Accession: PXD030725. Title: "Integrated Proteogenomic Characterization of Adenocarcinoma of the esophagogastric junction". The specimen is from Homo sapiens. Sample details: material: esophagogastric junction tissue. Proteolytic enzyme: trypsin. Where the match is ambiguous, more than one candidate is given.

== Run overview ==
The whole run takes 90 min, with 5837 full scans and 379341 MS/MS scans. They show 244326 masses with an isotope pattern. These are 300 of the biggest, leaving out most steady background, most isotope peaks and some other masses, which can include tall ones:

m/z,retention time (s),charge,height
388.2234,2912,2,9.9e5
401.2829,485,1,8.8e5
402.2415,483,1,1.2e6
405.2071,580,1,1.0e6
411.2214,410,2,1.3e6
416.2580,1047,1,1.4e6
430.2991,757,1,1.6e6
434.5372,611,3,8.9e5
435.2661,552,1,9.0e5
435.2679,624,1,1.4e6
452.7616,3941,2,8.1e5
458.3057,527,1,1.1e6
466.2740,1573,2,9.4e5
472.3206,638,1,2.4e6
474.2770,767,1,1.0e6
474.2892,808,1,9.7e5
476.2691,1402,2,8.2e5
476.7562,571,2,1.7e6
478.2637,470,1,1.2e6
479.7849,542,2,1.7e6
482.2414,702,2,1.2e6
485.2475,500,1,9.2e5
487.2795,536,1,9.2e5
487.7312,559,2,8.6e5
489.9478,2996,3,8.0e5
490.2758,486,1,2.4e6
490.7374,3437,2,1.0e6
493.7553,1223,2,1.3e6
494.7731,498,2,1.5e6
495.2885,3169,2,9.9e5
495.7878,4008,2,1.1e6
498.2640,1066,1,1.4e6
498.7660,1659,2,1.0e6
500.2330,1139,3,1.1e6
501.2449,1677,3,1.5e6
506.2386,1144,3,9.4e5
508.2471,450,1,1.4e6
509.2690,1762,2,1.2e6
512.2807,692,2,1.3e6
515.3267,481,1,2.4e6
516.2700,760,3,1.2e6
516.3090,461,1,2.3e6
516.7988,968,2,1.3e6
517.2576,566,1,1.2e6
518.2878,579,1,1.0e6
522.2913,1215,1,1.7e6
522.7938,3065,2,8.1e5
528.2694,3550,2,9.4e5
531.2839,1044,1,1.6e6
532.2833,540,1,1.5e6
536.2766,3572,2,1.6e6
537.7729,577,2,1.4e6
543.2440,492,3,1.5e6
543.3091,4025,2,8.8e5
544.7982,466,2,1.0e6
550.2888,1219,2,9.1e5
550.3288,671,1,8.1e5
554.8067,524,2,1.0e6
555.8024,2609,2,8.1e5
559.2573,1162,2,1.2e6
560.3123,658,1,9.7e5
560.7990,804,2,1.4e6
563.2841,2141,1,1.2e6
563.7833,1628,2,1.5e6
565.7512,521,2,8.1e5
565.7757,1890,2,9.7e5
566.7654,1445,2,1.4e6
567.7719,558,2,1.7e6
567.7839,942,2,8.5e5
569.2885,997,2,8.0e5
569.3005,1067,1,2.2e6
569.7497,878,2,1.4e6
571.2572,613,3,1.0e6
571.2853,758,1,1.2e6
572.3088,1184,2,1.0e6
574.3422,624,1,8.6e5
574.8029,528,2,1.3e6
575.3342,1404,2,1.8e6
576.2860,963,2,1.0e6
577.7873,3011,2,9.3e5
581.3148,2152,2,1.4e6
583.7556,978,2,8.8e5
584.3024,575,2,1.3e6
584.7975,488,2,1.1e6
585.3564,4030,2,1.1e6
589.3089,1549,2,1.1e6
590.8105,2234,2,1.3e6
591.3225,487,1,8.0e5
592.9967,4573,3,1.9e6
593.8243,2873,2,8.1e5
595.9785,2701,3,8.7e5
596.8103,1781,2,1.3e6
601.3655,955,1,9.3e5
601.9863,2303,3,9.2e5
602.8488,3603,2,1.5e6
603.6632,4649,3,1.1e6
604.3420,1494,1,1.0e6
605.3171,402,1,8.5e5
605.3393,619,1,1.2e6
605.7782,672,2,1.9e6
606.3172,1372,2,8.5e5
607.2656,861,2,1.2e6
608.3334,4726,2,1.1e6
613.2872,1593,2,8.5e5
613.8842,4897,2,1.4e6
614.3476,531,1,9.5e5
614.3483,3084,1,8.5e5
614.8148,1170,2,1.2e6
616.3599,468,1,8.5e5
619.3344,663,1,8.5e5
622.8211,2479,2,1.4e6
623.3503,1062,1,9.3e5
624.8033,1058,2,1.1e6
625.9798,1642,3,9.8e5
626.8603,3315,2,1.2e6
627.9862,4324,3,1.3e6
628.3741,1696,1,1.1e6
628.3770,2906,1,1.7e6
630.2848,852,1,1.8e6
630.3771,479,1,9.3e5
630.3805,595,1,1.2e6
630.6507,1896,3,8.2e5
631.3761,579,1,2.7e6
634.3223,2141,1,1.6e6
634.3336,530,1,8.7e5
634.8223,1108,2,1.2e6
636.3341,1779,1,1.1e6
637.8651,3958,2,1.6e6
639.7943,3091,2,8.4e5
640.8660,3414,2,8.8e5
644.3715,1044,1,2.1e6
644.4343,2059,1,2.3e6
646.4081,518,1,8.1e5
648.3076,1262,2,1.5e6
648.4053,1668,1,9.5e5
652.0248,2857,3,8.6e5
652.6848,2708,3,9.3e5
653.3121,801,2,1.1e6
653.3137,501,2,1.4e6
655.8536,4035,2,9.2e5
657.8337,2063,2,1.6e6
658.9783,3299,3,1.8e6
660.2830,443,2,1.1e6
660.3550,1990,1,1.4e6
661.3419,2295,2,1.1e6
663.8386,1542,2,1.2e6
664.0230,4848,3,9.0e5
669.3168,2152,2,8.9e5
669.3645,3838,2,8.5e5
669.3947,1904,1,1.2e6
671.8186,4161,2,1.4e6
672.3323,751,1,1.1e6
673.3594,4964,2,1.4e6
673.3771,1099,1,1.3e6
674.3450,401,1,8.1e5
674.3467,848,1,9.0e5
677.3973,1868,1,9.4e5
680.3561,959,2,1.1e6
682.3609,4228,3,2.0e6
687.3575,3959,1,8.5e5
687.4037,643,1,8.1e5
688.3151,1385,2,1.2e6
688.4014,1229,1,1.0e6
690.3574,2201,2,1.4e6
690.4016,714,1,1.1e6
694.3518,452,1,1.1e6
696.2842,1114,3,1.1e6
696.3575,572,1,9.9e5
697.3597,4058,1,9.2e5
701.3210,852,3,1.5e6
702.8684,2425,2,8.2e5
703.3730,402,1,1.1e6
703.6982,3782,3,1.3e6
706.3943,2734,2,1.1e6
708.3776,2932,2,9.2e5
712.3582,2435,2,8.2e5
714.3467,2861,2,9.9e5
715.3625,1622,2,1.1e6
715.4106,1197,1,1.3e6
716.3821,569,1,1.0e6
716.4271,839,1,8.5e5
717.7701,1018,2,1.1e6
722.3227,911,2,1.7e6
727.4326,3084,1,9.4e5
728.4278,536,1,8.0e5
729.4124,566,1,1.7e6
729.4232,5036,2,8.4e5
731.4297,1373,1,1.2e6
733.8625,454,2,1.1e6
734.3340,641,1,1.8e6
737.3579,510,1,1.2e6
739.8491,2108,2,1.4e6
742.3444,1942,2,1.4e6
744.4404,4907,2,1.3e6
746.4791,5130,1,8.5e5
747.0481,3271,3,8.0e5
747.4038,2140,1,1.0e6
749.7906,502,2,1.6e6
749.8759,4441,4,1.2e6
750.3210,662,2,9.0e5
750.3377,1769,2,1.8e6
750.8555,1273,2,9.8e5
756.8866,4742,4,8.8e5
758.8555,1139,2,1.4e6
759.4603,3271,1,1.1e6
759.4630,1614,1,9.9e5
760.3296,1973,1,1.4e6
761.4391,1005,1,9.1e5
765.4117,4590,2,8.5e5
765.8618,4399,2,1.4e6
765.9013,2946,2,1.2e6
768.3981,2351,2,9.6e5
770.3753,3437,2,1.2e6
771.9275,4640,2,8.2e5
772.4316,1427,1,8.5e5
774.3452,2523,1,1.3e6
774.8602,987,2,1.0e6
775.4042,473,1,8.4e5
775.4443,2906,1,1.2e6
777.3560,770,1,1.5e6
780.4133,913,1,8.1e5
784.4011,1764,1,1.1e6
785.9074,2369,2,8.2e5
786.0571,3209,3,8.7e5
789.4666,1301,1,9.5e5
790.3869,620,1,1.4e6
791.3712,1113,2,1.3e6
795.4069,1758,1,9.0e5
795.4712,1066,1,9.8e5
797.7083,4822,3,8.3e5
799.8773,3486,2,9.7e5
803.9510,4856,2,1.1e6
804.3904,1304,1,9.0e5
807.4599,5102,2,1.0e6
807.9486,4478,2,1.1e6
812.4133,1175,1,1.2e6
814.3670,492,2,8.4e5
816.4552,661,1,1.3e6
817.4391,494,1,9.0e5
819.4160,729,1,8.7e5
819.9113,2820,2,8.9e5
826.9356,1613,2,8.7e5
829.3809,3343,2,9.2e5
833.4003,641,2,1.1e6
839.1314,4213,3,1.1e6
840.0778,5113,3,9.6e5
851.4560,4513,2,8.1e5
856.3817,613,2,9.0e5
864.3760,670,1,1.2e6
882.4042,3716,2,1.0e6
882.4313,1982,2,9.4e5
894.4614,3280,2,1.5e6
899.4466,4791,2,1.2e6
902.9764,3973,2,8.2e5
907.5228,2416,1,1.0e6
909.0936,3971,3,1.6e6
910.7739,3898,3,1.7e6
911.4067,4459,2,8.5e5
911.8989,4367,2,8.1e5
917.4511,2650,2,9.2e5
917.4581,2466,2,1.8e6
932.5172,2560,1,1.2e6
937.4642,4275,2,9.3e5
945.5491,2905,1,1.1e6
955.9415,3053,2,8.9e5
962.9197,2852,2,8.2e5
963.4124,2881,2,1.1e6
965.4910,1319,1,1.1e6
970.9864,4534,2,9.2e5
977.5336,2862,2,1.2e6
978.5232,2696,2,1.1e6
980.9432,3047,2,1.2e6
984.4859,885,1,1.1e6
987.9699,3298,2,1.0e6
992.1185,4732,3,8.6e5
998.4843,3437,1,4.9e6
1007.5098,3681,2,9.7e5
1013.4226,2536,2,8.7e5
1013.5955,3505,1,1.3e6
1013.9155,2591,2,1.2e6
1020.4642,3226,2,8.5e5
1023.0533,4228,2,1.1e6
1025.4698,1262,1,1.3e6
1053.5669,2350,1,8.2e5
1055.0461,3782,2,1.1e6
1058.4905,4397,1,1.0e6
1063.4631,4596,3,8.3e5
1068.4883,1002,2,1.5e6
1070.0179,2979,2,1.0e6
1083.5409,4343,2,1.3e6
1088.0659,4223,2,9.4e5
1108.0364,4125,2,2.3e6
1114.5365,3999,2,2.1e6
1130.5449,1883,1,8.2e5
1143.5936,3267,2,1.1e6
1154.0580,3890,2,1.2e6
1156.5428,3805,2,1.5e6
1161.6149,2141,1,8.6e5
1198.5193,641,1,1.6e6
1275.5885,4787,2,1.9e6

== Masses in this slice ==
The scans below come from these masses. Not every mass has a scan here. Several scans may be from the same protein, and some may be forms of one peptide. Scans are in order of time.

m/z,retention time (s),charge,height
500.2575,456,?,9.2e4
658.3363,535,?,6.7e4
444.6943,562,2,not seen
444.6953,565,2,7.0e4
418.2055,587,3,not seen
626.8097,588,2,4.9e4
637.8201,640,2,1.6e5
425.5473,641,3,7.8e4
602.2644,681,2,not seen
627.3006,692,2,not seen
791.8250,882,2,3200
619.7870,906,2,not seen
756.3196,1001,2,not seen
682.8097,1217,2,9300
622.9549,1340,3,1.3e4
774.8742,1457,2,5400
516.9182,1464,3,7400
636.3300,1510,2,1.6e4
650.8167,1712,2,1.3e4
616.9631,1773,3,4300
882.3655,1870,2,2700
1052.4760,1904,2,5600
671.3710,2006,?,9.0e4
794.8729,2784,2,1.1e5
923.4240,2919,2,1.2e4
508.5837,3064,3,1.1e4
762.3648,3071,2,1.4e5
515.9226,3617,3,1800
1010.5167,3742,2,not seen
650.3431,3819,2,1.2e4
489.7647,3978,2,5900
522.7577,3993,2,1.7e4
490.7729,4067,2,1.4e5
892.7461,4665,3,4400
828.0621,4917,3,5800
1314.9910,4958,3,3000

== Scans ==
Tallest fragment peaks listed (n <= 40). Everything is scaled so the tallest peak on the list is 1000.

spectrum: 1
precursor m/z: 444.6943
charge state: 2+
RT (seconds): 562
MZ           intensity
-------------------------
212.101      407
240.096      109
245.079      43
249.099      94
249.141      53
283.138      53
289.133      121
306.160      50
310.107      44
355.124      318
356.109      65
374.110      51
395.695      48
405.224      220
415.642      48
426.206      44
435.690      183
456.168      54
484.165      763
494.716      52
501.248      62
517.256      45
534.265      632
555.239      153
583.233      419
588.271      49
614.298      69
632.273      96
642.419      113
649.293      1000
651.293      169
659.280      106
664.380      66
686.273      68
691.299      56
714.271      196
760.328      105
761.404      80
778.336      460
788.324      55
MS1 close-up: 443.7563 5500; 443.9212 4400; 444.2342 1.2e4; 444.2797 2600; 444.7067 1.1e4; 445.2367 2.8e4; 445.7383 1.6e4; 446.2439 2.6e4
Annotated peaks:
ion	m/z
a(2)	212.101
b(2)	240.096
y(2)-NH3	289.133
y(2)	306.160
b(3)	355.124
E[-18.0106]DE internal	356.109
y(3)	405.224
prec-H2O^2	435.690
a(4)	456.168
b(4)	484.165
y(4)	534.265
a(5)	555.239
b(5)	583.233
y(5)-NH3	632.273
y(5)	649.293
a(6)	686.273
b(6)	714.271
y(6)	760.328
Proposed peptide: QE[-18.0106]DEVMR, about even, 40%
Source protein: Actin-related protein 2/3 complex subunit 3 (ARPC3, O15145), if the peptide is right

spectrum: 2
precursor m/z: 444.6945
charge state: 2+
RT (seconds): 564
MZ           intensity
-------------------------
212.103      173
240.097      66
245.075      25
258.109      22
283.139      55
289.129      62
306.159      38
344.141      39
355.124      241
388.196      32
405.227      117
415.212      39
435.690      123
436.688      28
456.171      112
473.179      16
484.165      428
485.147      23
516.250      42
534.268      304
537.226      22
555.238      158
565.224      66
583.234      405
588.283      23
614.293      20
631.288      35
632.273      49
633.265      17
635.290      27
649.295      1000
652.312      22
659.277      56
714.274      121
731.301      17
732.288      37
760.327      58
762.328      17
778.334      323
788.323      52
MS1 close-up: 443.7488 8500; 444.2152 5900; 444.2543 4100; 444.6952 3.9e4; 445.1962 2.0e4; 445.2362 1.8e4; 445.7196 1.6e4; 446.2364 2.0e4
Annotated peaks:
ion	m/z
a(2)	212.103
b(2)	240.097
DE internal	245.075
y(2)-NH3	289.129
y(2)	306.159
b(3)	355.124
y(3)-NH3	388.196
y(3)	405.227
prec-H2O^2	435.690
a(4)	456.171
b(4)	484.165
y(4)	534.268
a(5)	555.238
b(5)-H2O	565.224
b(5)	583.234
y(5)-H2O	631.288
y(5)-NH3	632.273
y(5)	649.295
b(6)	714.274
y(6)	760.327
Proposed peptide: QE[-18.0106]DEVMR, about even, 60%
Source protein: Actin-related protein 2/3 complex subunit 3 (ARPC3, O15145), if the peptide is right

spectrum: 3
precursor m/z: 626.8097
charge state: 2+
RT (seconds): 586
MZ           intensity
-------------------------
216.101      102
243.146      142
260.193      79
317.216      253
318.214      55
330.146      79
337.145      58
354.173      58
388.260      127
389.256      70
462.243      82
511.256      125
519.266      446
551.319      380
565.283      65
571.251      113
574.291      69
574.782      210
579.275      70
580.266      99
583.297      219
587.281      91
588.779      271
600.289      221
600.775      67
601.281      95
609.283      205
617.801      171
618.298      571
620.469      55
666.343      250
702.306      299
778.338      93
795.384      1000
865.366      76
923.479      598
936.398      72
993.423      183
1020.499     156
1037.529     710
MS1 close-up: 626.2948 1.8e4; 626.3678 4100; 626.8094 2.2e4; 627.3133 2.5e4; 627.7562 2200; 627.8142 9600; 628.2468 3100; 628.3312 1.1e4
Annotated peaks:
ion	m/z
b(2)	216.101
NK internal	243.146
y(2)	260.193
y(3)	317.216
b(3)	330.146
y(4)	388.260
y(8)^2	462.243
y(9)^2	519.266
y(5)	551.319
y(10)-H2O^2	574.291
y(10)-NH3^2	574.782
y(10)^2	583.297
b(5)	587.281
prec-H2O^2	617.801
prec-NH3^2	618.298
y(6)	666.343
b(6)	702.306
y(7)	795.384
b(7)	865.366
y(8)	923.479
b(8)	936.398
b(9)	993.423
y(9)-NH3	1020.499
y(9)	1037.529
Proposed peptide: SQNKEDYAGLK, almost certain, 99%
Source protein: Glutathione S-transferase omega-1 (GSTO1, P78417)

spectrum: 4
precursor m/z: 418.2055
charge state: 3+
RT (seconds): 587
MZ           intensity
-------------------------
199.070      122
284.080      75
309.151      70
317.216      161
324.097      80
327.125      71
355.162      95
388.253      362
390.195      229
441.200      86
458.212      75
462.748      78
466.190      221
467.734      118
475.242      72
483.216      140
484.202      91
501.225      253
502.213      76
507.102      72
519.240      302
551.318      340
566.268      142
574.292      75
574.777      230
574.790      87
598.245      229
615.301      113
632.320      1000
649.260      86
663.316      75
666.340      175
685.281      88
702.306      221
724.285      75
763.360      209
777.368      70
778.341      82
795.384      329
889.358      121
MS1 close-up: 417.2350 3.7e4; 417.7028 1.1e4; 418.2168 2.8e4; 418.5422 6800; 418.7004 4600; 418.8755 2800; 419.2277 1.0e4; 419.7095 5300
Same neutral mass as scan 3, at another charge and at about the same time. Recurring here: that scan's b(6), y(3), y(4), y(5), y(6) and y(7).
Annotated peaks:
ion	m/z
b(2)-NH3	199.070
y(3)	317.216
y(4)	388.253
y(5)	551.318
y(10)-H2O^2	574.292
y(10)-NH3^2	574.777
y(10)-H2O^2 iso1	574.790
y(6)	666.340
b(6)-NH3	685.281
b(6)	702.306
y(7)-H2O	777.368
y(7)	795.384
Proposed peptide: SQNKEDYAGLK, almost certain, 99%
Source protein: Glutathione S-transferase omega-1 (GSTO1, P78417)

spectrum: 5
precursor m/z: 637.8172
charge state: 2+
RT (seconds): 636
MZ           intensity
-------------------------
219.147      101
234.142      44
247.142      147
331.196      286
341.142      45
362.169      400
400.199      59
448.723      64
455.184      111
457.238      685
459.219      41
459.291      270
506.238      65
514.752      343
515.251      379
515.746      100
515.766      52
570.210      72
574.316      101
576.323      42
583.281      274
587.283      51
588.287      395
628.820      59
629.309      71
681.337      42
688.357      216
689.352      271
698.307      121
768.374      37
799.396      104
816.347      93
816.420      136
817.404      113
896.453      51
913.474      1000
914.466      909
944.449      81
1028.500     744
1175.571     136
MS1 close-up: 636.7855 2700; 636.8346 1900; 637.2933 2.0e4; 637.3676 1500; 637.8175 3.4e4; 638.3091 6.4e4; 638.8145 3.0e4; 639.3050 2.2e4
Annotated peaks:
ion	m/z
a(2)	219.147
y(2)	234.142
b(2)	247.142
y(3)	331.196
DPQ internal	341.142
b(3)	362.169
y(7)-NH3^2	400.199
y(8)-NH3^2	448.723
DPQN internal	455.184
y(8)^2	457.238
b(4)	459.219
y(4)	459.291
y(9)-NH3^2	506.238
y(9)^2	514.752
y(9)^2 iso1	515.251
y(5)	574.316
PQNDK internal	583.281
b(5)	587.283
y(10)^2	588.287
prec-H2O^2	628.820
prec-NH3^2	629.309
y(6)	688.357
y(7)-NH3	799.396
b(7)	816.347
y(7)	816.420
y(8)-NH3	896.453
y(8)	913.474
b(8)	944.449
y(9)	1028.500
y(10)	1175.571
Proposed peptide: VFDPQNDKPSK, almost certain, 99%
Source protein: Actin-related protein 2/3 complex subunit 3 (ARPC3, O15145)

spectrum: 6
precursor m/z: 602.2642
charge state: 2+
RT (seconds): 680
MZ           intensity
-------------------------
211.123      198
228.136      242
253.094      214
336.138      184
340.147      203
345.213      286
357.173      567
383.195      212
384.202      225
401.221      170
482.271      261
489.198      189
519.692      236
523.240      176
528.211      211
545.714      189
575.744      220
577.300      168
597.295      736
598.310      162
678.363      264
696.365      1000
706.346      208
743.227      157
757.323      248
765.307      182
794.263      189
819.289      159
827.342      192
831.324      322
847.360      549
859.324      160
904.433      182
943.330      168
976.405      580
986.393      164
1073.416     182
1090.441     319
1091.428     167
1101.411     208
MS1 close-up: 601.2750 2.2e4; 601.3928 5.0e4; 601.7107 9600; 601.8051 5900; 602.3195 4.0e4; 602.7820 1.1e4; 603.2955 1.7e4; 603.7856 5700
Annotated peaks:
ion	m/z
b(2)	228.136
DH internal	253.094
b(3)-NH3	340.147
y(3)	345.213
b(3)	357.173
y(4)	482.271
y(5)	597.295
y(6)-H2O	678.363
y(6)	696.365
a(7)	831.324
y(7)	847.360
b(7)	859.324
b(8)-NH3	943.330
y(8)	976.405
y(9)-NH3	1073.416
y(9)	1090.441
Proposed peptide: LNEC[+47.9847]VDHTPK, highly likely, 90%
Source protein: Glutathione S-transferase omega-1 (GSTO1, P78417)

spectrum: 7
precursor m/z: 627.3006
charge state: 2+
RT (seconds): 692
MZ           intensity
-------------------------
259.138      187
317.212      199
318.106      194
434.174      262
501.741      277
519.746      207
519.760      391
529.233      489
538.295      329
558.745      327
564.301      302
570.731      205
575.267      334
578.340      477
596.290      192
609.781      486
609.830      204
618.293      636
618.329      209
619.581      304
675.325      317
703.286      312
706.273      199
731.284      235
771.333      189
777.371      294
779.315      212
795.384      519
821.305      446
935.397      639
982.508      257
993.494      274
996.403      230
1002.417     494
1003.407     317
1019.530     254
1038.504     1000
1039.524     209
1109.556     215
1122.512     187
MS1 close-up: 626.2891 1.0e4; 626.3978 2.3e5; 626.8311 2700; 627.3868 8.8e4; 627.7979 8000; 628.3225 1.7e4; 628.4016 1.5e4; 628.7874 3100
Compared with scan 3, the neutral mass is about 0.98 Da heavier. Shared peaks include that scan's y(7). Moved by the same mass, divided by the ion's charge: scan 3's b(6) to 703.286, y(9) to 1038.504, y(9)^2 to 519.760.
Annotated peaks:
ion	m/z
y(9)^2	519.760
y(10)-NH3^2	575.267
prec-H2O^2	618.293
b(6)	703.286
y(7)-H2O	777.371
y(7)	795.384
y(9)	1038.504
Proposed peptide: SQN[+0.9840]KEDYAGLK, more likely than not, 65%
Source protein: Glutathione S-transferase omega-1 (GSTO1, P78417), if the peptide is right

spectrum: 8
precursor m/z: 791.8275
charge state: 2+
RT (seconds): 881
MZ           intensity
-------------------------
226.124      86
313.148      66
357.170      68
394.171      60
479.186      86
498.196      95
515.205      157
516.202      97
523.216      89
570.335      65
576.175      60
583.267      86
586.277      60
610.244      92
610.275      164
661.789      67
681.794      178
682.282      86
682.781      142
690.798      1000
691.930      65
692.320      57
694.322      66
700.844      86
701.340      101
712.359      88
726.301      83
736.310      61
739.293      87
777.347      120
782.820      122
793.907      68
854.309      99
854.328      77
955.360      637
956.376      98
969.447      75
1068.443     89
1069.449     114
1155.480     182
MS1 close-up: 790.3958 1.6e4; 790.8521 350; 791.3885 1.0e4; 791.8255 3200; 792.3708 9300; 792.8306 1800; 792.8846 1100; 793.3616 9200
Annotated peaks:
ion	m/z
SPQ internal	313.148
b(5)	515.205
y(4)	523.216
y(5)	610.244
b(6)-H2O	610.275
y(12)-H2O^2	681.794
y(12)-NH3^2	682.282
y(12)-NH3^2 iso1	682.781
y(12)^2	690.798
y(6)	739.293
prec-H2O^2	782.820
y(7)	854.328
y(8)	955.360
b(9)-NH3	956.376
y(9)	1068.443
y(9) iso1	1069.449
y(10)	1155.480
Proposed peptide: DSPQSLTDESC[+57.0215]SEK, almost certain, 99%
Source protein: Melanophilin (MLPH, Q9BV36)

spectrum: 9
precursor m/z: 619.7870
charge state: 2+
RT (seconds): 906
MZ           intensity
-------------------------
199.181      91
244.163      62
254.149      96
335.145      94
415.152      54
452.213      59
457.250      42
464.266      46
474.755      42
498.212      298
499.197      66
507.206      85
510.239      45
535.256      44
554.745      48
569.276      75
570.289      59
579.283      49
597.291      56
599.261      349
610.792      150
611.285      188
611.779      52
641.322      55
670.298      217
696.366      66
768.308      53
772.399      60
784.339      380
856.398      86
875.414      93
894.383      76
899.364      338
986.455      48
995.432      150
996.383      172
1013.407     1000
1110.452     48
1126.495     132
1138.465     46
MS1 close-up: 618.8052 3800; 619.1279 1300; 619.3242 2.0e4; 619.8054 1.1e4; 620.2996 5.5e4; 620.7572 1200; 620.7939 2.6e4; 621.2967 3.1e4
Against scan 6, the neutral mass is about 35.05 Da heavier. The peaks in common include scan 6's y(5) and y(6). Moved by the same mass: that scan's b(7) to 894.383.
Annotated peaks:
ion	m/z
y(2)	244.163
b(2)	254.149
y(4)-H2O	464.266
b(8)^2	498.212
y(5)-H2O	579.283
y(5)	597.291
prec-H2O^2	610.792
prec-NH3^2	611.285
y(6)	696.366
y(7)	856.398
b(7)	894.383
b(8)	995.432
Proposed peptide: [+26.0157]-LNEC[+57.0215]VDHTPK, highly likely, 85%
Source protein: Glutathione S-transferase omega-1 (GSTO1, P78417)

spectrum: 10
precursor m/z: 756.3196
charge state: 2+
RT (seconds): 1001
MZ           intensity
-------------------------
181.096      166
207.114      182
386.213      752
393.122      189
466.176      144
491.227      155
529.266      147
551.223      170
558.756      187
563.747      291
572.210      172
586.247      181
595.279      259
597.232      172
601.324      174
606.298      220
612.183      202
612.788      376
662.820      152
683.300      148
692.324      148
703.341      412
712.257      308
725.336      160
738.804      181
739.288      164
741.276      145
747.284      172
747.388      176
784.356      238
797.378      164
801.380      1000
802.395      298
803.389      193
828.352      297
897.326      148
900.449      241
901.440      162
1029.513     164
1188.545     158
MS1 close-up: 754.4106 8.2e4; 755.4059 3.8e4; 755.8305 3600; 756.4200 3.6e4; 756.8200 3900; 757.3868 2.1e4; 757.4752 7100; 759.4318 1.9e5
Annotated peaks:
ion	m/z
y(4)	386.213
b(4)	612.183
y(8)-NH3	784.356
y(8)	801.380
y(9)	900.449
y(11)	1188.545
Proposed peptide: YC[+57.0215]C[+57.0215]QVSNDVGPGR, highly likely, 90%
Source protein: B-cell receptor CD22 (CD22, P20273)

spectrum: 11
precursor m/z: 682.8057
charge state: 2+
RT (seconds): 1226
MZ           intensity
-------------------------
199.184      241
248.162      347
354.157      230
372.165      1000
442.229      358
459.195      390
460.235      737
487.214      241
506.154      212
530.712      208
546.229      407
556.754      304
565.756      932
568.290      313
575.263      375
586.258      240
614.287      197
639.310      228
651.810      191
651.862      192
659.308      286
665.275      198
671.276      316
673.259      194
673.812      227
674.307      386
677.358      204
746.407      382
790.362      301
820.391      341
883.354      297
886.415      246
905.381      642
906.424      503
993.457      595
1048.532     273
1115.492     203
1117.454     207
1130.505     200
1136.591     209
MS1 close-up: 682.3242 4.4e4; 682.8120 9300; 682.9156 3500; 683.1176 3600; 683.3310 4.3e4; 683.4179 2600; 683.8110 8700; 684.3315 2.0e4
Annotated peaks:
ion	m/z
y(2)	248.162
b(3)-H2O	354.157
b(3)	372.165
y(4)-H2O	442.229
b(4)	459.195
y(4)	460.235
b(5)	546.229
y(10)-H2O^2	556.754
y(10)^2	565.756
y(5)	575.263
b(6)	659.308
prec-H2O^2	673.812
prec-NH3^2	674.307
b(7)	790.362
b(8)	905.381
y(8)	906.424
y(9)	993.457
b(10)	1117.454
y(10)	1130.505
Proposed peptide: AYHSSLMDPDTK, almost certain, 99%
Source protein: Actin-related protein 2/3 complex subunit 3 (ARPC3, O15145)

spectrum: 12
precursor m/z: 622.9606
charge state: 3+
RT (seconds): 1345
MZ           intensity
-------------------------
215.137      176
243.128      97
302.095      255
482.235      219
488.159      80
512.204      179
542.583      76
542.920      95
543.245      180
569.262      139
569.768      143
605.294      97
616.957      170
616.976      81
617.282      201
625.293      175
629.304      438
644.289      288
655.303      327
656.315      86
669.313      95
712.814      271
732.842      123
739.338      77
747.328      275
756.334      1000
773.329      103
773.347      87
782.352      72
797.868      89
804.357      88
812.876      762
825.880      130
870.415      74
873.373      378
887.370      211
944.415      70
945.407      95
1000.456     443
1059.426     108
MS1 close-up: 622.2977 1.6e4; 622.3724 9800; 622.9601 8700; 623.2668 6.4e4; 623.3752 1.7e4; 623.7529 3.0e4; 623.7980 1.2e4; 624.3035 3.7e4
Annotated peaks:
ion	m/z
a(2)	215.137
b(2)	243.128
y(4)	543.245
y(9)^2	569.262
y(9)^2 iso1	569.768
prec-H2O^3	616.957
prec-NH3^3	617.282
y(5)	644.289
y(11)^2	655.303
y(12)^2	712.814
y(13)-H2O^2	747.328
y(13)^2	756.334
y(6)	773.329
y(14)-NH3^2	804.357
y(14)^2	812.876
y(7)	887.370
y(8)	1000.456
Proposed peptide: ELLSDTAHLNETHC[+57.0215]AR, almost certain, 99%
Source protein: Melanophilin (MLPH, Q9BV36)
Looks chimeric with: ADDADEFGYSR [z=2] - b(3) 302.095, y(4) 482.235, b(5) 488.159, y(5) 629.304, y(7) 873.373, y(9) 1059.426

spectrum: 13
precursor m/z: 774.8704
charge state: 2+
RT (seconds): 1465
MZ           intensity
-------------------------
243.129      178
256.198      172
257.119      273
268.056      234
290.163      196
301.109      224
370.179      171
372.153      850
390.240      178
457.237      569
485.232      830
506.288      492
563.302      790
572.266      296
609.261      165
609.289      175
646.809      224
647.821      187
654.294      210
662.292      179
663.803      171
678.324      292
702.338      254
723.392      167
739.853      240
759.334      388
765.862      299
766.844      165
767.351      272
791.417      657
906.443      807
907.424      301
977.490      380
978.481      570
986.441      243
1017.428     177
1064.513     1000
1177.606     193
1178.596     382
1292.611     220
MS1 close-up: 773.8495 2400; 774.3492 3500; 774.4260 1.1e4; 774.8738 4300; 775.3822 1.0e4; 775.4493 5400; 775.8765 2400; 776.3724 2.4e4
Annotated peaks:
ion	m/z
b(3)	257.119
b(4)	372.153
a(5)	457.237
b(5)	485.232
y(4)	506.288
y(5)	563.302
b(6)	572.266
y(12)^2	646.809
y(6)	678.324
y(13)-NH3^2	702.338
prec-H2O^2	765.862
y(7)	791.417
y(8)	906.443
y(9)	977.490
b(10)	986.441
y(10)	1064.513
y(11)	1177.606
y(12)	1292.611
Proposed peptide: AGQDISADLDGPPHR, almost certain, 99%
Source protein: Fatty acid 2-hydroxylase (FA2H, Q7L5A8)

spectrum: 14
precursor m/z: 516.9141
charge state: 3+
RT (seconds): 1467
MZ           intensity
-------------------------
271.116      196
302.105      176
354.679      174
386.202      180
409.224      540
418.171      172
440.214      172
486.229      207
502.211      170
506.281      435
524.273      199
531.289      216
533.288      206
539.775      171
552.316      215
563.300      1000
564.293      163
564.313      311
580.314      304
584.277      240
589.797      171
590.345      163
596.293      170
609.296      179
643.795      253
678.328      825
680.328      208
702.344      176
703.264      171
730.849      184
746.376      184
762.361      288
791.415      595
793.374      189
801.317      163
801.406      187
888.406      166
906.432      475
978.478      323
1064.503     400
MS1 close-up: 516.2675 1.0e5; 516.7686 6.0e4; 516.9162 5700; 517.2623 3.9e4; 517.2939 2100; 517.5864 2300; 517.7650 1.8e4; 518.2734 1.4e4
The same neutral mass as scan 13, at another charge and at about the same time. The peaks in common include that scan's y(4), y(5), y(6), y(7), y(8) and y(10).
Annotated peaks:
ion	m/z
y(3)	409.224
y(4)	506.281
y(5)	563.300
y(6)	678.328
y(14)-NH3^2	730.849
y(7)	791.415
y(8)	906.432
y(10)	1064.503
Proposed peptide: AGQDISADLDGPPHR, almost certain, 99%
Source protein: Fatty acid 2-hydroxylase (FA2H, Q7L5A8)

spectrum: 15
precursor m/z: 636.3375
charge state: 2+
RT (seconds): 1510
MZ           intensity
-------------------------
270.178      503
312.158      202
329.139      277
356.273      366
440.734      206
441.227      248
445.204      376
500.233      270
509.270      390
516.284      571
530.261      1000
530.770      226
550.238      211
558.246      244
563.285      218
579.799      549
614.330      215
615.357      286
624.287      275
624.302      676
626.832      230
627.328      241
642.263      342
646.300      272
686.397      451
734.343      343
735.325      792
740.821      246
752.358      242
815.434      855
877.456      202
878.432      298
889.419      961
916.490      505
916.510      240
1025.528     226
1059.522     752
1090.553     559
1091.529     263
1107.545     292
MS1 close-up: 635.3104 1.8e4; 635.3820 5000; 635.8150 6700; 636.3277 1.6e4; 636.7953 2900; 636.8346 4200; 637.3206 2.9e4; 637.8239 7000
Annotated peaks:
ion	m/z
b(3)	270.178
y(8)^2	445.204
y(5)	509.270
y(10)^2	530.261
b(11)^2	563.285
y(11)^2	579.799
y(6)	624.302
prec-H2O^2	627.328
y(7)-H2O	734.343
y(7)-NH3	735.325
y(7)	752.358
b(9)	877.456
y(8)	889.419
y(10)	1059.522
b(11)-H2O	1107.545
Proposed peptide: LVGIHQN[+0.9840]GGFTK, almost certain, 99%
Source protein: Protein wntless homolog (WLS, Q5T9L3)

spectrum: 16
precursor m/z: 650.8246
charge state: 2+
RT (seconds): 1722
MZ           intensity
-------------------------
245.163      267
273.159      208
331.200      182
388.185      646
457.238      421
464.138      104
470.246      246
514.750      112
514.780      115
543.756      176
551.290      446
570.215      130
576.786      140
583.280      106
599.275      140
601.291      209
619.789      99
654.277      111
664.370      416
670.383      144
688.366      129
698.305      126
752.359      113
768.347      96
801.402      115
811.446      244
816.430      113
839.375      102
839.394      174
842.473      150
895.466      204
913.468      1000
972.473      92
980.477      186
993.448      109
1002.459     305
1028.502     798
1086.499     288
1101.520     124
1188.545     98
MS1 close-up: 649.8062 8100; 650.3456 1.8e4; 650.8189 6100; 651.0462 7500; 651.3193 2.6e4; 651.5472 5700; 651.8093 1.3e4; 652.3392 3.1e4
Annotated peaks:
ion	m/z
a(2)	245.163
b(2)	273.159
y(3)	331.200
b(3)	388.185
y(8)^2	457.238
y(9)^2	514.750
PQNDK internal	583.280
y(6)	688.366
y(7)	816.430
y(8)-H2O	895.466
y(8)	913.468
y(9)	1028.502
Proposed peptide: [+26.0157]-VFDPQNDKPSK, less likely, 35%
Source protein: Actin-related protein 2/3 complex subunit 3 (ARPC3, O15145), if the peptide is right

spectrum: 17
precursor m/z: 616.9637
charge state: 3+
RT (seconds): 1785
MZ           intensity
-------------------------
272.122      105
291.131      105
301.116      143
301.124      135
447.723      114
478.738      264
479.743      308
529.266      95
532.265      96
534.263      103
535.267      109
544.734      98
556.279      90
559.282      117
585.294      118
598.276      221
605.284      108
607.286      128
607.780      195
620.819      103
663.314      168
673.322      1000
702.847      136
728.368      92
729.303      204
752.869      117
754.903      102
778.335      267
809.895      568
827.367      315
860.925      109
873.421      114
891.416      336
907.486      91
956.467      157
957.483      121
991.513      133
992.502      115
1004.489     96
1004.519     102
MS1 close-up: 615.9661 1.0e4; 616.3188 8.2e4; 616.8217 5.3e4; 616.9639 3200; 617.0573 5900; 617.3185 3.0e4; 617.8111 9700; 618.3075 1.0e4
Annotated peaks:
ion	m/z
b(9)^2	479.743
y(4)	534.263
y(10)^2	620.819
y(5)	663.314
y(12)^2	752.869
y(6)	778.335
y(14)^2	809.895
b(8)-H2O	827.367
y(7)-H2O	873.421
y(7)	891.416
y(8)	1004.519
Proposed peptide: ETGGTYHVILDESHYK, almost certain, 99%
Source protein: General transcription factor IIH subunit 2-like protein (GTF2H2C, Q6P1K8) (or a close relative)

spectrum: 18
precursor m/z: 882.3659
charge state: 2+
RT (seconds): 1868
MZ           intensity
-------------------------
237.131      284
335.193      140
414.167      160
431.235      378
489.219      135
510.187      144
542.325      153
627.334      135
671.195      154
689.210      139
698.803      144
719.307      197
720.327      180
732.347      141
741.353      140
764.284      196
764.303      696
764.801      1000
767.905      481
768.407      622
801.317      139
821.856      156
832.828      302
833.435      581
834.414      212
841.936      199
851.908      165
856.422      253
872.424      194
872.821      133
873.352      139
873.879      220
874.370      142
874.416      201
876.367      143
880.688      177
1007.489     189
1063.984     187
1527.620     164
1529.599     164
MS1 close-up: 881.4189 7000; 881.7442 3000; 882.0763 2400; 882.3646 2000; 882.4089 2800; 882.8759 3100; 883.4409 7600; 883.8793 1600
Annotated peaks: nothing assigned
Proposed peptide: unassigned

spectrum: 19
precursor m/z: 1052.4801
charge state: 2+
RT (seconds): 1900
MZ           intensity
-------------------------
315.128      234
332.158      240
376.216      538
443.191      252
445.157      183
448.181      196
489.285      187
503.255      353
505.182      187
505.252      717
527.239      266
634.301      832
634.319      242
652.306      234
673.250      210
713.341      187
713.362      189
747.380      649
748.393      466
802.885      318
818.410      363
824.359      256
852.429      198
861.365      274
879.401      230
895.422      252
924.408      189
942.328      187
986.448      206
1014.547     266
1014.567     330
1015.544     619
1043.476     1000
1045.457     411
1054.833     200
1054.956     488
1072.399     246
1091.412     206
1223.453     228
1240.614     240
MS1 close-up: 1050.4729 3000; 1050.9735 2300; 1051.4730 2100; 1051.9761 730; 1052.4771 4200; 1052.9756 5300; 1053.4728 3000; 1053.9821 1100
Annotated peaks:
ion	m/z
b(3)	315.128
y(3)	376.216
b(4)	443.191
y(4)	505.252
y(5)	634.301
y(6)	747.380
y(14)^2	802.885
y(7)	818.410
y(16)^2	895.422
y(9)	1014.547
prec-H2O^2	1043.476
b(10)-H2O	1072.399
y(11)-NH3	1240.614
Proposed peptide: GEQQGSMENEPVALEETQK, almost certain, 99%
Source protein: Fatty acid 2-hydroxylase (FA2H, Q7L5A8)

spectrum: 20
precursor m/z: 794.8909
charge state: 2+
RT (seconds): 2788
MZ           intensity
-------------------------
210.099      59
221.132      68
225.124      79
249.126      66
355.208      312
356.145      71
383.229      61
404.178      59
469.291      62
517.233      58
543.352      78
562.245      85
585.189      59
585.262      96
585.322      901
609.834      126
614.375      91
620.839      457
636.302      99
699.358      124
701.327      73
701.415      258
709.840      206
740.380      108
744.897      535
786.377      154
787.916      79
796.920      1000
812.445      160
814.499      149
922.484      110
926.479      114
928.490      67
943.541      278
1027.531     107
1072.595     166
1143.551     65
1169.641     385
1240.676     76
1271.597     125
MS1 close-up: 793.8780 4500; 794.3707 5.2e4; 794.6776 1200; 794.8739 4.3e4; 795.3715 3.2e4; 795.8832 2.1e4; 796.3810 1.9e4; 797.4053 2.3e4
Annotated peaks:
ion	m/z
y(3)	355.208
b(5)	562.245
y(11)^2	636.302
y(6)	699.358
y(12)-NH3^2	701.327
y(12)^2	709.840
prec-NH3^2	786.377
y(7)	812.445
y(8)	926.479
y(9)	1027.531
y(11)	1271.597
Proposed peptide: GLFEDTNLC[+57.0215]AIHAK, almost certain, 99%
Source protein: Histone H3.3 (H3-3A, P84243) (or a close relative)

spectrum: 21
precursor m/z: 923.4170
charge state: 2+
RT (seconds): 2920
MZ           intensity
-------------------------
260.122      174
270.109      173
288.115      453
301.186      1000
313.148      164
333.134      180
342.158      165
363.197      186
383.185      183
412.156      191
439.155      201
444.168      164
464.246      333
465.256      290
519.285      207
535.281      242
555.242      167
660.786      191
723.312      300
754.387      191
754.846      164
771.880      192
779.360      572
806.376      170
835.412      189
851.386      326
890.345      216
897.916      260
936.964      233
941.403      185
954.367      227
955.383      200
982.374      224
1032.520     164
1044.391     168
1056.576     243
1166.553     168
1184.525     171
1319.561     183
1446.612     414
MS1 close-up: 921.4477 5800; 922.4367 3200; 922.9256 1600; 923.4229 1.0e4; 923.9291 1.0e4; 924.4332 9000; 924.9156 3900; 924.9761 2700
Annotated peaks:
ion	m/z
a(3)	260.122
b(3)-H2O	270.109
b(3)	288.115
y(3)	301.186
b(4)-H2O	383.185
y(4)	464.246
y(5)	535.281
y(12)^2	723.312
y(7)	779.360
y(14)-H2O^2	806.376
b(8)	954.367
y(10)-H2O	1166.553
y(10)	1184.525
Proposed peptide: ESAITC[+57.0215]EYLDEAYPGK, highly likely, 90%
Source protein: Glutathione S-transferase omega-1 (GSTO1, P78417)

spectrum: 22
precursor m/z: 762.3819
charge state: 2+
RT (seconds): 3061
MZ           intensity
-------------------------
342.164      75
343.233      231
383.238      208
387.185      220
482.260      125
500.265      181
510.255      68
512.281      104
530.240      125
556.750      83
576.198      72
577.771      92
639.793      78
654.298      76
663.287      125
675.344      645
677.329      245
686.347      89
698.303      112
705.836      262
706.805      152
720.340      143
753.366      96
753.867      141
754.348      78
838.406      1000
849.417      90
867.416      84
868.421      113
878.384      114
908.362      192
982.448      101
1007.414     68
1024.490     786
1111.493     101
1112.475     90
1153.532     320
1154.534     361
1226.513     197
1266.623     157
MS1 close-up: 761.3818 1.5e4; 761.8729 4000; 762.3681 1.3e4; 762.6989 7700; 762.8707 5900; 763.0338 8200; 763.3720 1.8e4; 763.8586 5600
Annotated peaks:
ion	m/z
y(3)	383.238
GSLE internal	387.185
b(5)-H2O	482.260
b(5)	500.265
y(4)	512.281
b(10)^2	639.793
y(5)	675.344
y(10)^2	677.329
b(6)	686.347
y(11)^2	705.836
prec-H2O^2	753.366
prec-NH3^2	753.867
y(6)	838.406
b(7)	849.417
y(7)	1024.490
y(8)	1153.532
y(8) iso1	1154.534
y(9)	1266.623
Proposed peptide: IGSLEWYYEHVK, almost certain, 99%
Source protein: Melanophilin (MLPH, Q9BV36)

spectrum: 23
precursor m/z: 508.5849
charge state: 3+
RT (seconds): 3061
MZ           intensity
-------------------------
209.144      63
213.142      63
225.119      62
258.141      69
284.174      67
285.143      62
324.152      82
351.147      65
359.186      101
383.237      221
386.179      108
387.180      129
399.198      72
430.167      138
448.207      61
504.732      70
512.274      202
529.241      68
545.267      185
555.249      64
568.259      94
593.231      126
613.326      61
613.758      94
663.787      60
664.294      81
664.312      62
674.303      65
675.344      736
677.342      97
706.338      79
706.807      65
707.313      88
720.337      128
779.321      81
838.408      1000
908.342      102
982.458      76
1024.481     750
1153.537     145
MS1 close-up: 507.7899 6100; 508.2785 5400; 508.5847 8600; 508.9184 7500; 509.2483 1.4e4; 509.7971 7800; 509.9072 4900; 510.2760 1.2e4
Same neutral mass as scan 22, at another charge and at about the same time. Recurring here: scan 22's y(3), y(4), y(5), y(6), y(7) and y(8).
Annotated peaks:
ion	m/z
b(3)	258.141
y(3)	383.237
YEH internal	430.167
y(4)	512.274
y(8)-H2O^2	568.259
YYEH internal	593.231
y(5)	675.344
y(6)	838.408
y(7)	1024.481
y(8)	1153.537
Proposed peptide: IGSLEWYYEHVK, almost certain, 99%
Source protein: Melanophilin (MLPH, Q9BV36)

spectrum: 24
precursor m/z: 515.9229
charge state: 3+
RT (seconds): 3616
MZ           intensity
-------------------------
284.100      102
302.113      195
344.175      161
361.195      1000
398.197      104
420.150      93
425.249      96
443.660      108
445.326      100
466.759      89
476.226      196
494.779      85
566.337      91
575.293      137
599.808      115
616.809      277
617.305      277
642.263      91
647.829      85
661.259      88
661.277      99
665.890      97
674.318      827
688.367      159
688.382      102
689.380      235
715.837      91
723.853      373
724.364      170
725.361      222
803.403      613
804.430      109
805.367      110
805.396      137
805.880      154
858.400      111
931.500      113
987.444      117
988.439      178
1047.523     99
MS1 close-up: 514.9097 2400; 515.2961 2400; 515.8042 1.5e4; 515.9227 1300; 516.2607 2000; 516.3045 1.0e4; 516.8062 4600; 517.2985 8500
Annotated peaks:
ion	m/z
DW internal	302.113
y(2)-NH3	344.175
y(2)	361.195
y(3)	476.226
y(4)	575.293
y(9)^2	616.809
y(9)^2 iso1	617.305
y(10)^2	674.318
y(5)	688.382
y(11)^2	723.853
b(6)-H2O	725.361
y(6)	803.403
b(7)	858.400
y(7)	931.500
Proposed peptide: VVDWDKDLVDWR, almost certain, 99%
Source protein: Fatty acid 2-hydroxylase (FA2H, Q7L5A8)

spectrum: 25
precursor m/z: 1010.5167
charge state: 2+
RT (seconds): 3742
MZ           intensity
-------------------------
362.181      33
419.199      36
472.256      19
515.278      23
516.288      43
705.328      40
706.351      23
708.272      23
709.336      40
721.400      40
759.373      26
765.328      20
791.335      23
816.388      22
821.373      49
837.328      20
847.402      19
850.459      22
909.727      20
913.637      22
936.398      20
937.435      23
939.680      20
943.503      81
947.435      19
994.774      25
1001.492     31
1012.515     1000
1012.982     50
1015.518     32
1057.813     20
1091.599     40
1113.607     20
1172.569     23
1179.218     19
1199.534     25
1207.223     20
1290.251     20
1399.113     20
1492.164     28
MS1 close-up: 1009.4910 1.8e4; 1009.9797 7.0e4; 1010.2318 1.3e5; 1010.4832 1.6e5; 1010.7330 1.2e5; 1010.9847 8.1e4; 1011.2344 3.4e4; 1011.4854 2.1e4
Annotated peaks:
ion	m/z
b(3)	362.181
b(4)	419.199
b(8)	705.328
y(6)	721.400
Proposed peptide: [-17.0265]-QHLGATGGPGAQLGASFLQAR, about even, 60%
Source protein: Ceroid-lipofuscinosis neuronal protein 6 (CLN6, Q9NWW5), if the peptide is right

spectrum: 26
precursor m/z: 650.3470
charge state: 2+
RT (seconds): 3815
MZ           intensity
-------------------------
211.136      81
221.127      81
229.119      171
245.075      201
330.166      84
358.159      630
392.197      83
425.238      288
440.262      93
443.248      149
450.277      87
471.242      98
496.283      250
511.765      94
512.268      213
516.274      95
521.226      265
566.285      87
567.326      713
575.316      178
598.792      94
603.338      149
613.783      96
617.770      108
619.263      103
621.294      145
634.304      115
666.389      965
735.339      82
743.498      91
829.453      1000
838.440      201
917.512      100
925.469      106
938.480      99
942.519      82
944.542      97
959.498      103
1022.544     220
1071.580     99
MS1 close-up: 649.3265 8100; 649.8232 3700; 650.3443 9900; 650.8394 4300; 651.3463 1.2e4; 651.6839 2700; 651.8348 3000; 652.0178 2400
Annotated peaks:
ion	m/z
b(2)	229.119
DE internal	245.075
a(3)	330.166
b(3)	358.159
a(4)	443.248
b(4)	471.242
y(5)	496.283
y(6)	567.326
b(5)	634.304
y(7)	666.389
y(8)	829.453
y(10)	1071.580
Proposed peptide: LDEIYVAGLVAH, almost certain, 99%
Source protein: Heterogeneous nuclear ribonucleoprotein Q (SYNCRIP, O60506)

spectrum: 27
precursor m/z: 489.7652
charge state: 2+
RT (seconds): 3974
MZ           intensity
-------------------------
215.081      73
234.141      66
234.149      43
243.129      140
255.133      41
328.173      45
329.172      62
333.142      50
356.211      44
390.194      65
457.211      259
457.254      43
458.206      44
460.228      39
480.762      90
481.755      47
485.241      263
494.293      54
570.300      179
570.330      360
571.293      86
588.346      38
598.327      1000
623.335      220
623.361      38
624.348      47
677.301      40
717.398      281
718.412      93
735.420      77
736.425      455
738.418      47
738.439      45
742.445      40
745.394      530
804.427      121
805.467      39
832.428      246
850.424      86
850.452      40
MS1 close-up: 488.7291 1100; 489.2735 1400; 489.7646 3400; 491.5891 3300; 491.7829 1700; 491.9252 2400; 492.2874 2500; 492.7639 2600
Annotated peaks: nothing assigned
Proposed peptide: unknown

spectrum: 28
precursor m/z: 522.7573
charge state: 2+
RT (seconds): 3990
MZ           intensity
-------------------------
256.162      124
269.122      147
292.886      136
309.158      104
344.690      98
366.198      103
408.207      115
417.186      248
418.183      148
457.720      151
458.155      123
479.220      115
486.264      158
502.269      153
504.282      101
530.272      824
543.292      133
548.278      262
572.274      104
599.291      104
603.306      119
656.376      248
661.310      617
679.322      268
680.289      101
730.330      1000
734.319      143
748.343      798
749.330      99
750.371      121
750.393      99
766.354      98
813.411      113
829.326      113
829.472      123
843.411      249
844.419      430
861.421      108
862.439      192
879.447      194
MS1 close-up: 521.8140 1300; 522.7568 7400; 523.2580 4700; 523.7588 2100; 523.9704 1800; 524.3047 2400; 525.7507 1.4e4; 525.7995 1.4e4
Annotated peaks: nothing assigned
Proposed peptide: unassigned

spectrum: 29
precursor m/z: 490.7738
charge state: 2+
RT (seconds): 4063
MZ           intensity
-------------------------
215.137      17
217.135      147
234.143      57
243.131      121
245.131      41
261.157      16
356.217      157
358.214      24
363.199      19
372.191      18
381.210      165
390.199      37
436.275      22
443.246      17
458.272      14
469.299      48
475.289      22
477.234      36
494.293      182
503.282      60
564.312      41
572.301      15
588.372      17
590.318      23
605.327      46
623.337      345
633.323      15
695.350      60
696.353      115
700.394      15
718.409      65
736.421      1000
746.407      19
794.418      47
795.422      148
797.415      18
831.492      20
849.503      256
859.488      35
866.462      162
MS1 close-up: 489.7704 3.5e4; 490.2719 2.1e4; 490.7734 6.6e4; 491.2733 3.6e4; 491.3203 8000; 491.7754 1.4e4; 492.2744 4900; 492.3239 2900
Annotated peaks:
ion	m/z
LE-CO internal	215.137
a(2)	217.135
y(2)	234.143
LE internal	243.131
b(2)	245.131
LF internal	261.157
ILE internal	356.217
b(3)	358.214
y(3)-H2O	363.199
ELF-H2O internal	372.191
y(3)	381.210
ELF internal	390.199
ILEL internal	469.299
ELFS internal	477.234
y(4)	494.293
LELF internal	503.282
y(5)-H2O	605.327
y(5)	623.337
y(6)-H2O	718.409
y(6)	736.421
y(7)-H2O	831.492
y(7)	849.503
Proposed peptide: MILELFSK, almost certain, 99%
Source protein: Glutathione S-transferase omega-1 (GSTO1, P78417)

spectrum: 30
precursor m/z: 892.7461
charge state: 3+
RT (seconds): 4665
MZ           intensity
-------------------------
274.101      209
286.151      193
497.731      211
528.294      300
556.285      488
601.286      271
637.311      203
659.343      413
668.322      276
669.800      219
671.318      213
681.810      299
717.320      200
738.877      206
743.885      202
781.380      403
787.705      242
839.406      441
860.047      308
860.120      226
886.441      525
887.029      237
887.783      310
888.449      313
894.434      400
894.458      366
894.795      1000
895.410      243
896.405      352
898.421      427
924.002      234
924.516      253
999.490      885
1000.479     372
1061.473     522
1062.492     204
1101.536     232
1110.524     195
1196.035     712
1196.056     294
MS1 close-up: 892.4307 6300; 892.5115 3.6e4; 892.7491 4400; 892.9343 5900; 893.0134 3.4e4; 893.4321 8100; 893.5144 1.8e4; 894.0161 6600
Annotated peaks:
ion	m/z
b(2)	286.151
a(5)	528.294
b(5)	556.285
y(8)	886.441
y(20)^2	1110.524
y(22)^2	1196.035
Proposed peptide: VWGNVGTVEWADPIEDPDPEVMAK with a sodium ion in place of a proton (+21.982 Da); the site is not settled, less likely, 30%
Source protein: Heterogeneous nuclear ribonucleoprotein Q (SYNCRIP, O60506), if the peptide is right

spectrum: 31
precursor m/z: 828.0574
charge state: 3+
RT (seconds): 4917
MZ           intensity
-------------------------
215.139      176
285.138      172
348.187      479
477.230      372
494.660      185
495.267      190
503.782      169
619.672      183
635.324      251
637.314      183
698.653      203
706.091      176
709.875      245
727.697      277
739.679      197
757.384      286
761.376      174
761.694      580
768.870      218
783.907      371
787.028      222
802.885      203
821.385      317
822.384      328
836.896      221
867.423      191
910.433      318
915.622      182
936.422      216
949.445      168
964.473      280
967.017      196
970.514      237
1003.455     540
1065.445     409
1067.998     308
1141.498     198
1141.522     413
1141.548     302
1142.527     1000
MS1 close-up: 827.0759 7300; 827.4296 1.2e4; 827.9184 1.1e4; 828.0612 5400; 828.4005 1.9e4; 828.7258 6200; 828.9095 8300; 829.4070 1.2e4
Annotated peaks:
ion	m/z
b(3)	348.187
b(4)	477.230
FHPL internal	495.267
y(7)	821.385
prec-NH3^3	822.384
y(14)^2	836.896
y(15)^2	910.433
y(8)	936.422
y(9)	1065.445
y(17)^2	1067.998
y(18)^2	1141.522
Proposed peptide: SLFEWFHPLFLEDESSSFHK, highly likely, 90%
Source protein: Plasma alpha-L-fucosidase (FUCA2, Q9BTY2)

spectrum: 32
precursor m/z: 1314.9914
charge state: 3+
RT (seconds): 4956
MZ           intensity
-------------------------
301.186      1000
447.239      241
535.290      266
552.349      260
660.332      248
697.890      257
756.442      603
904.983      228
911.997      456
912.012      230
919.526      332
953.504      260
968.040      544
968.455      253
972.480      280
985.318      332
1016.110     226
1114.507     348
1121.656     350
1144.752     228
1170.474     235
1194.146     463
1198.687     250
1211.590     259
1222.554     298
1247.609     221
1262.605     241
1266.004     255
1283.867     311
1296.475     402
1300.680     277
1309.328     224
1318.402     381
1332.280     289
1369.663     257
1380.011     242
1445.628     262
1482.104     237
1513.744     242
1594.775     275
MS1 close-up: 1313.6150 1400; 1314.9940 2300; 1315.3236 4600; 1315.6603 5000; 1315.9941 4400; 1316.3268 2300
Annotated peaks:
ion	m/z
y(3)	301.186
y(5)	535.290
b(7)	756.442
b(18)^2	968.040
y(12)	1445.628
Proposed peptide: KNPFGLVPVLENSQGQLIYESAITC[+57.0215]EYLDEAYPGK, about even, 60%
Source protein: Glutathione S-transferase omega-1 (GSTO1, P78417), if the peptide is right

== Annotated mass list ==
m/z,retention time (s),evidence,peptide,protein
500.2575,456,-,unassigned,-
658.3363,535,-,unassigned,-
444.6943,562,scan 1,QE[-18.0106]DEVMR (only a guess),"ARPC3, if the peptide is right"
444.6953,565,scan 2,QE[-18.0106]DEVMR (uncertain),"ARPC3, if the peptide is right"
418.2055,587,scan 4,SQNKEDYAGLK,GSTO1
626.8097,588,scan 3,SQNKEDYAGLK,GSTO1
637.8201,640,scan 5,VFDPQNDKPSK,ARPC3
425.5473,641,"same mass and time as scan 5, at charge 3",VFDPQNDKPSK,ARPC3
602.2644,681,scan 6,LNEC[+47.9847]VDHTPK,GSTO1
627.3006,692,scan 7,SQN[+0.9840]KEDYAGLK (uncertain),"GSTO1, if the peptide is right"
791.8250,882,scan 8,DSPQSLTDESC[+57.0215]SEK,MLPH
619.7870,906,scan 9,[+26.0157]-LNEC[+57.0215]VDHTPK,GSTO1
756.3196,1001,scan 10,YC[+57.0215]C[+57.0215]QVSNDVGPGR,CD22
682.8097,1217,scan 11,AYHSSLMDPDTK,ARPC3
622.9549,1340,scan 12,ELLSDTAHLNETHC[+57.0215]AR,MLPH
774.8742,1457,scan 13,AGQDISADLDGPPHR,FA2H
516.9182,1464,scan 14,AGQDISADLDGPPHR,FA2H
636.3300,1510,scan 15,LVGIHQN[+0.9840]GGFTK,WLS
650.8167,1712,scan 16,[+26.0157]-VFDPQNDKPSK (only a guess),"ARPC3, if the peptide is right"
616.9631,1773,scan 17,ETGGTYHVILDESHYK,GTF2H2C (or a close relative)
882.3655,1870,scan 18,unassigned,-
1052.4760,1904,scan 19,GEQQGSMENEPVALEETQK,FA2H
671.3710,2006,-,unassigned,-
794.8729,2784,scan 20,GLFEDTNLC[+57.0215]AIHAK,H3-3A (or a close relative)
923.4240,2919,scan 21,ESAITC[+57.0215]EYLDEAYPGK,GSTO1
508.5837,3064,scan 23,IGSLEWYYEHVK,MLPH
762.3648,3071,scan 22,IGSLEWYYEHVK,MLPH
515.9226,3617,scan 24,VVDWDKDLVDWR,FA2H
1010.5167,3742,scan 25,[-17.0265]-QHLGATGGPGAQLGASFLQAR (uncertain),"CLN6, if the peptide is right"
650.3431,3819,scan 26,LDEIYVAGLVAH,SYNCRIP
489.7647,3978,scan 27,unassigned,-
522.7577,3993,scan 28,unassigned,-
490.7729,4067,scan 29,MILELFSK,GSTO1
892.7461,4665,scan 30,VWGNVGTVEWADPIEDPDPEVMAK with a sodium ion in place of a proton (+21.982 Da); the site is not settled (only a guess),"SYNCRIP, if the peptide is right"
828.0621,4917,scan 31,SLFEWFHPLFLEDESSSFHK,FUCA2
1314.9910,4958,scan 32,KNPFGLVPVLENSQGQLIYESAITC[+57.0215]EYLDEAYPGK (uncertain),"GSTO1, if the peptide is right"

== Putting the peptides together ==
- Scans 3, 4, 6, 9, 21 and 29: 4 peptides of Glutathione S-transferase omega-1 (GSTO1, P78417). These scans cover residues 85-100, 115-122, 133-143 and 189-198 of its 241 residues. Scans 7 and 32 may belong here too.
- Scans 5 and 11: 2 peptides of Actin-related protein 2/3 complex subunit 3 (ARPC3, O15145). These scans cover residues 3-14 and 148-158 of its 178 residues. Scans 1, 2 and 16 may belong here too.
- Scans 8, 12, 22 and 23: 3 peptides of Melanophilin (MLPH, Q9BV36). These scans cover residues 51-66, 115-126 and 222-235 of its 600 residues.
- Scans 13, 14, 19 and 24: 3 peptides of Fatty acid 2-hydroxylase (FA2H, Q7L5A8). These scans cover residues 54-68, 87-105 and 116-127 of its 372 residues.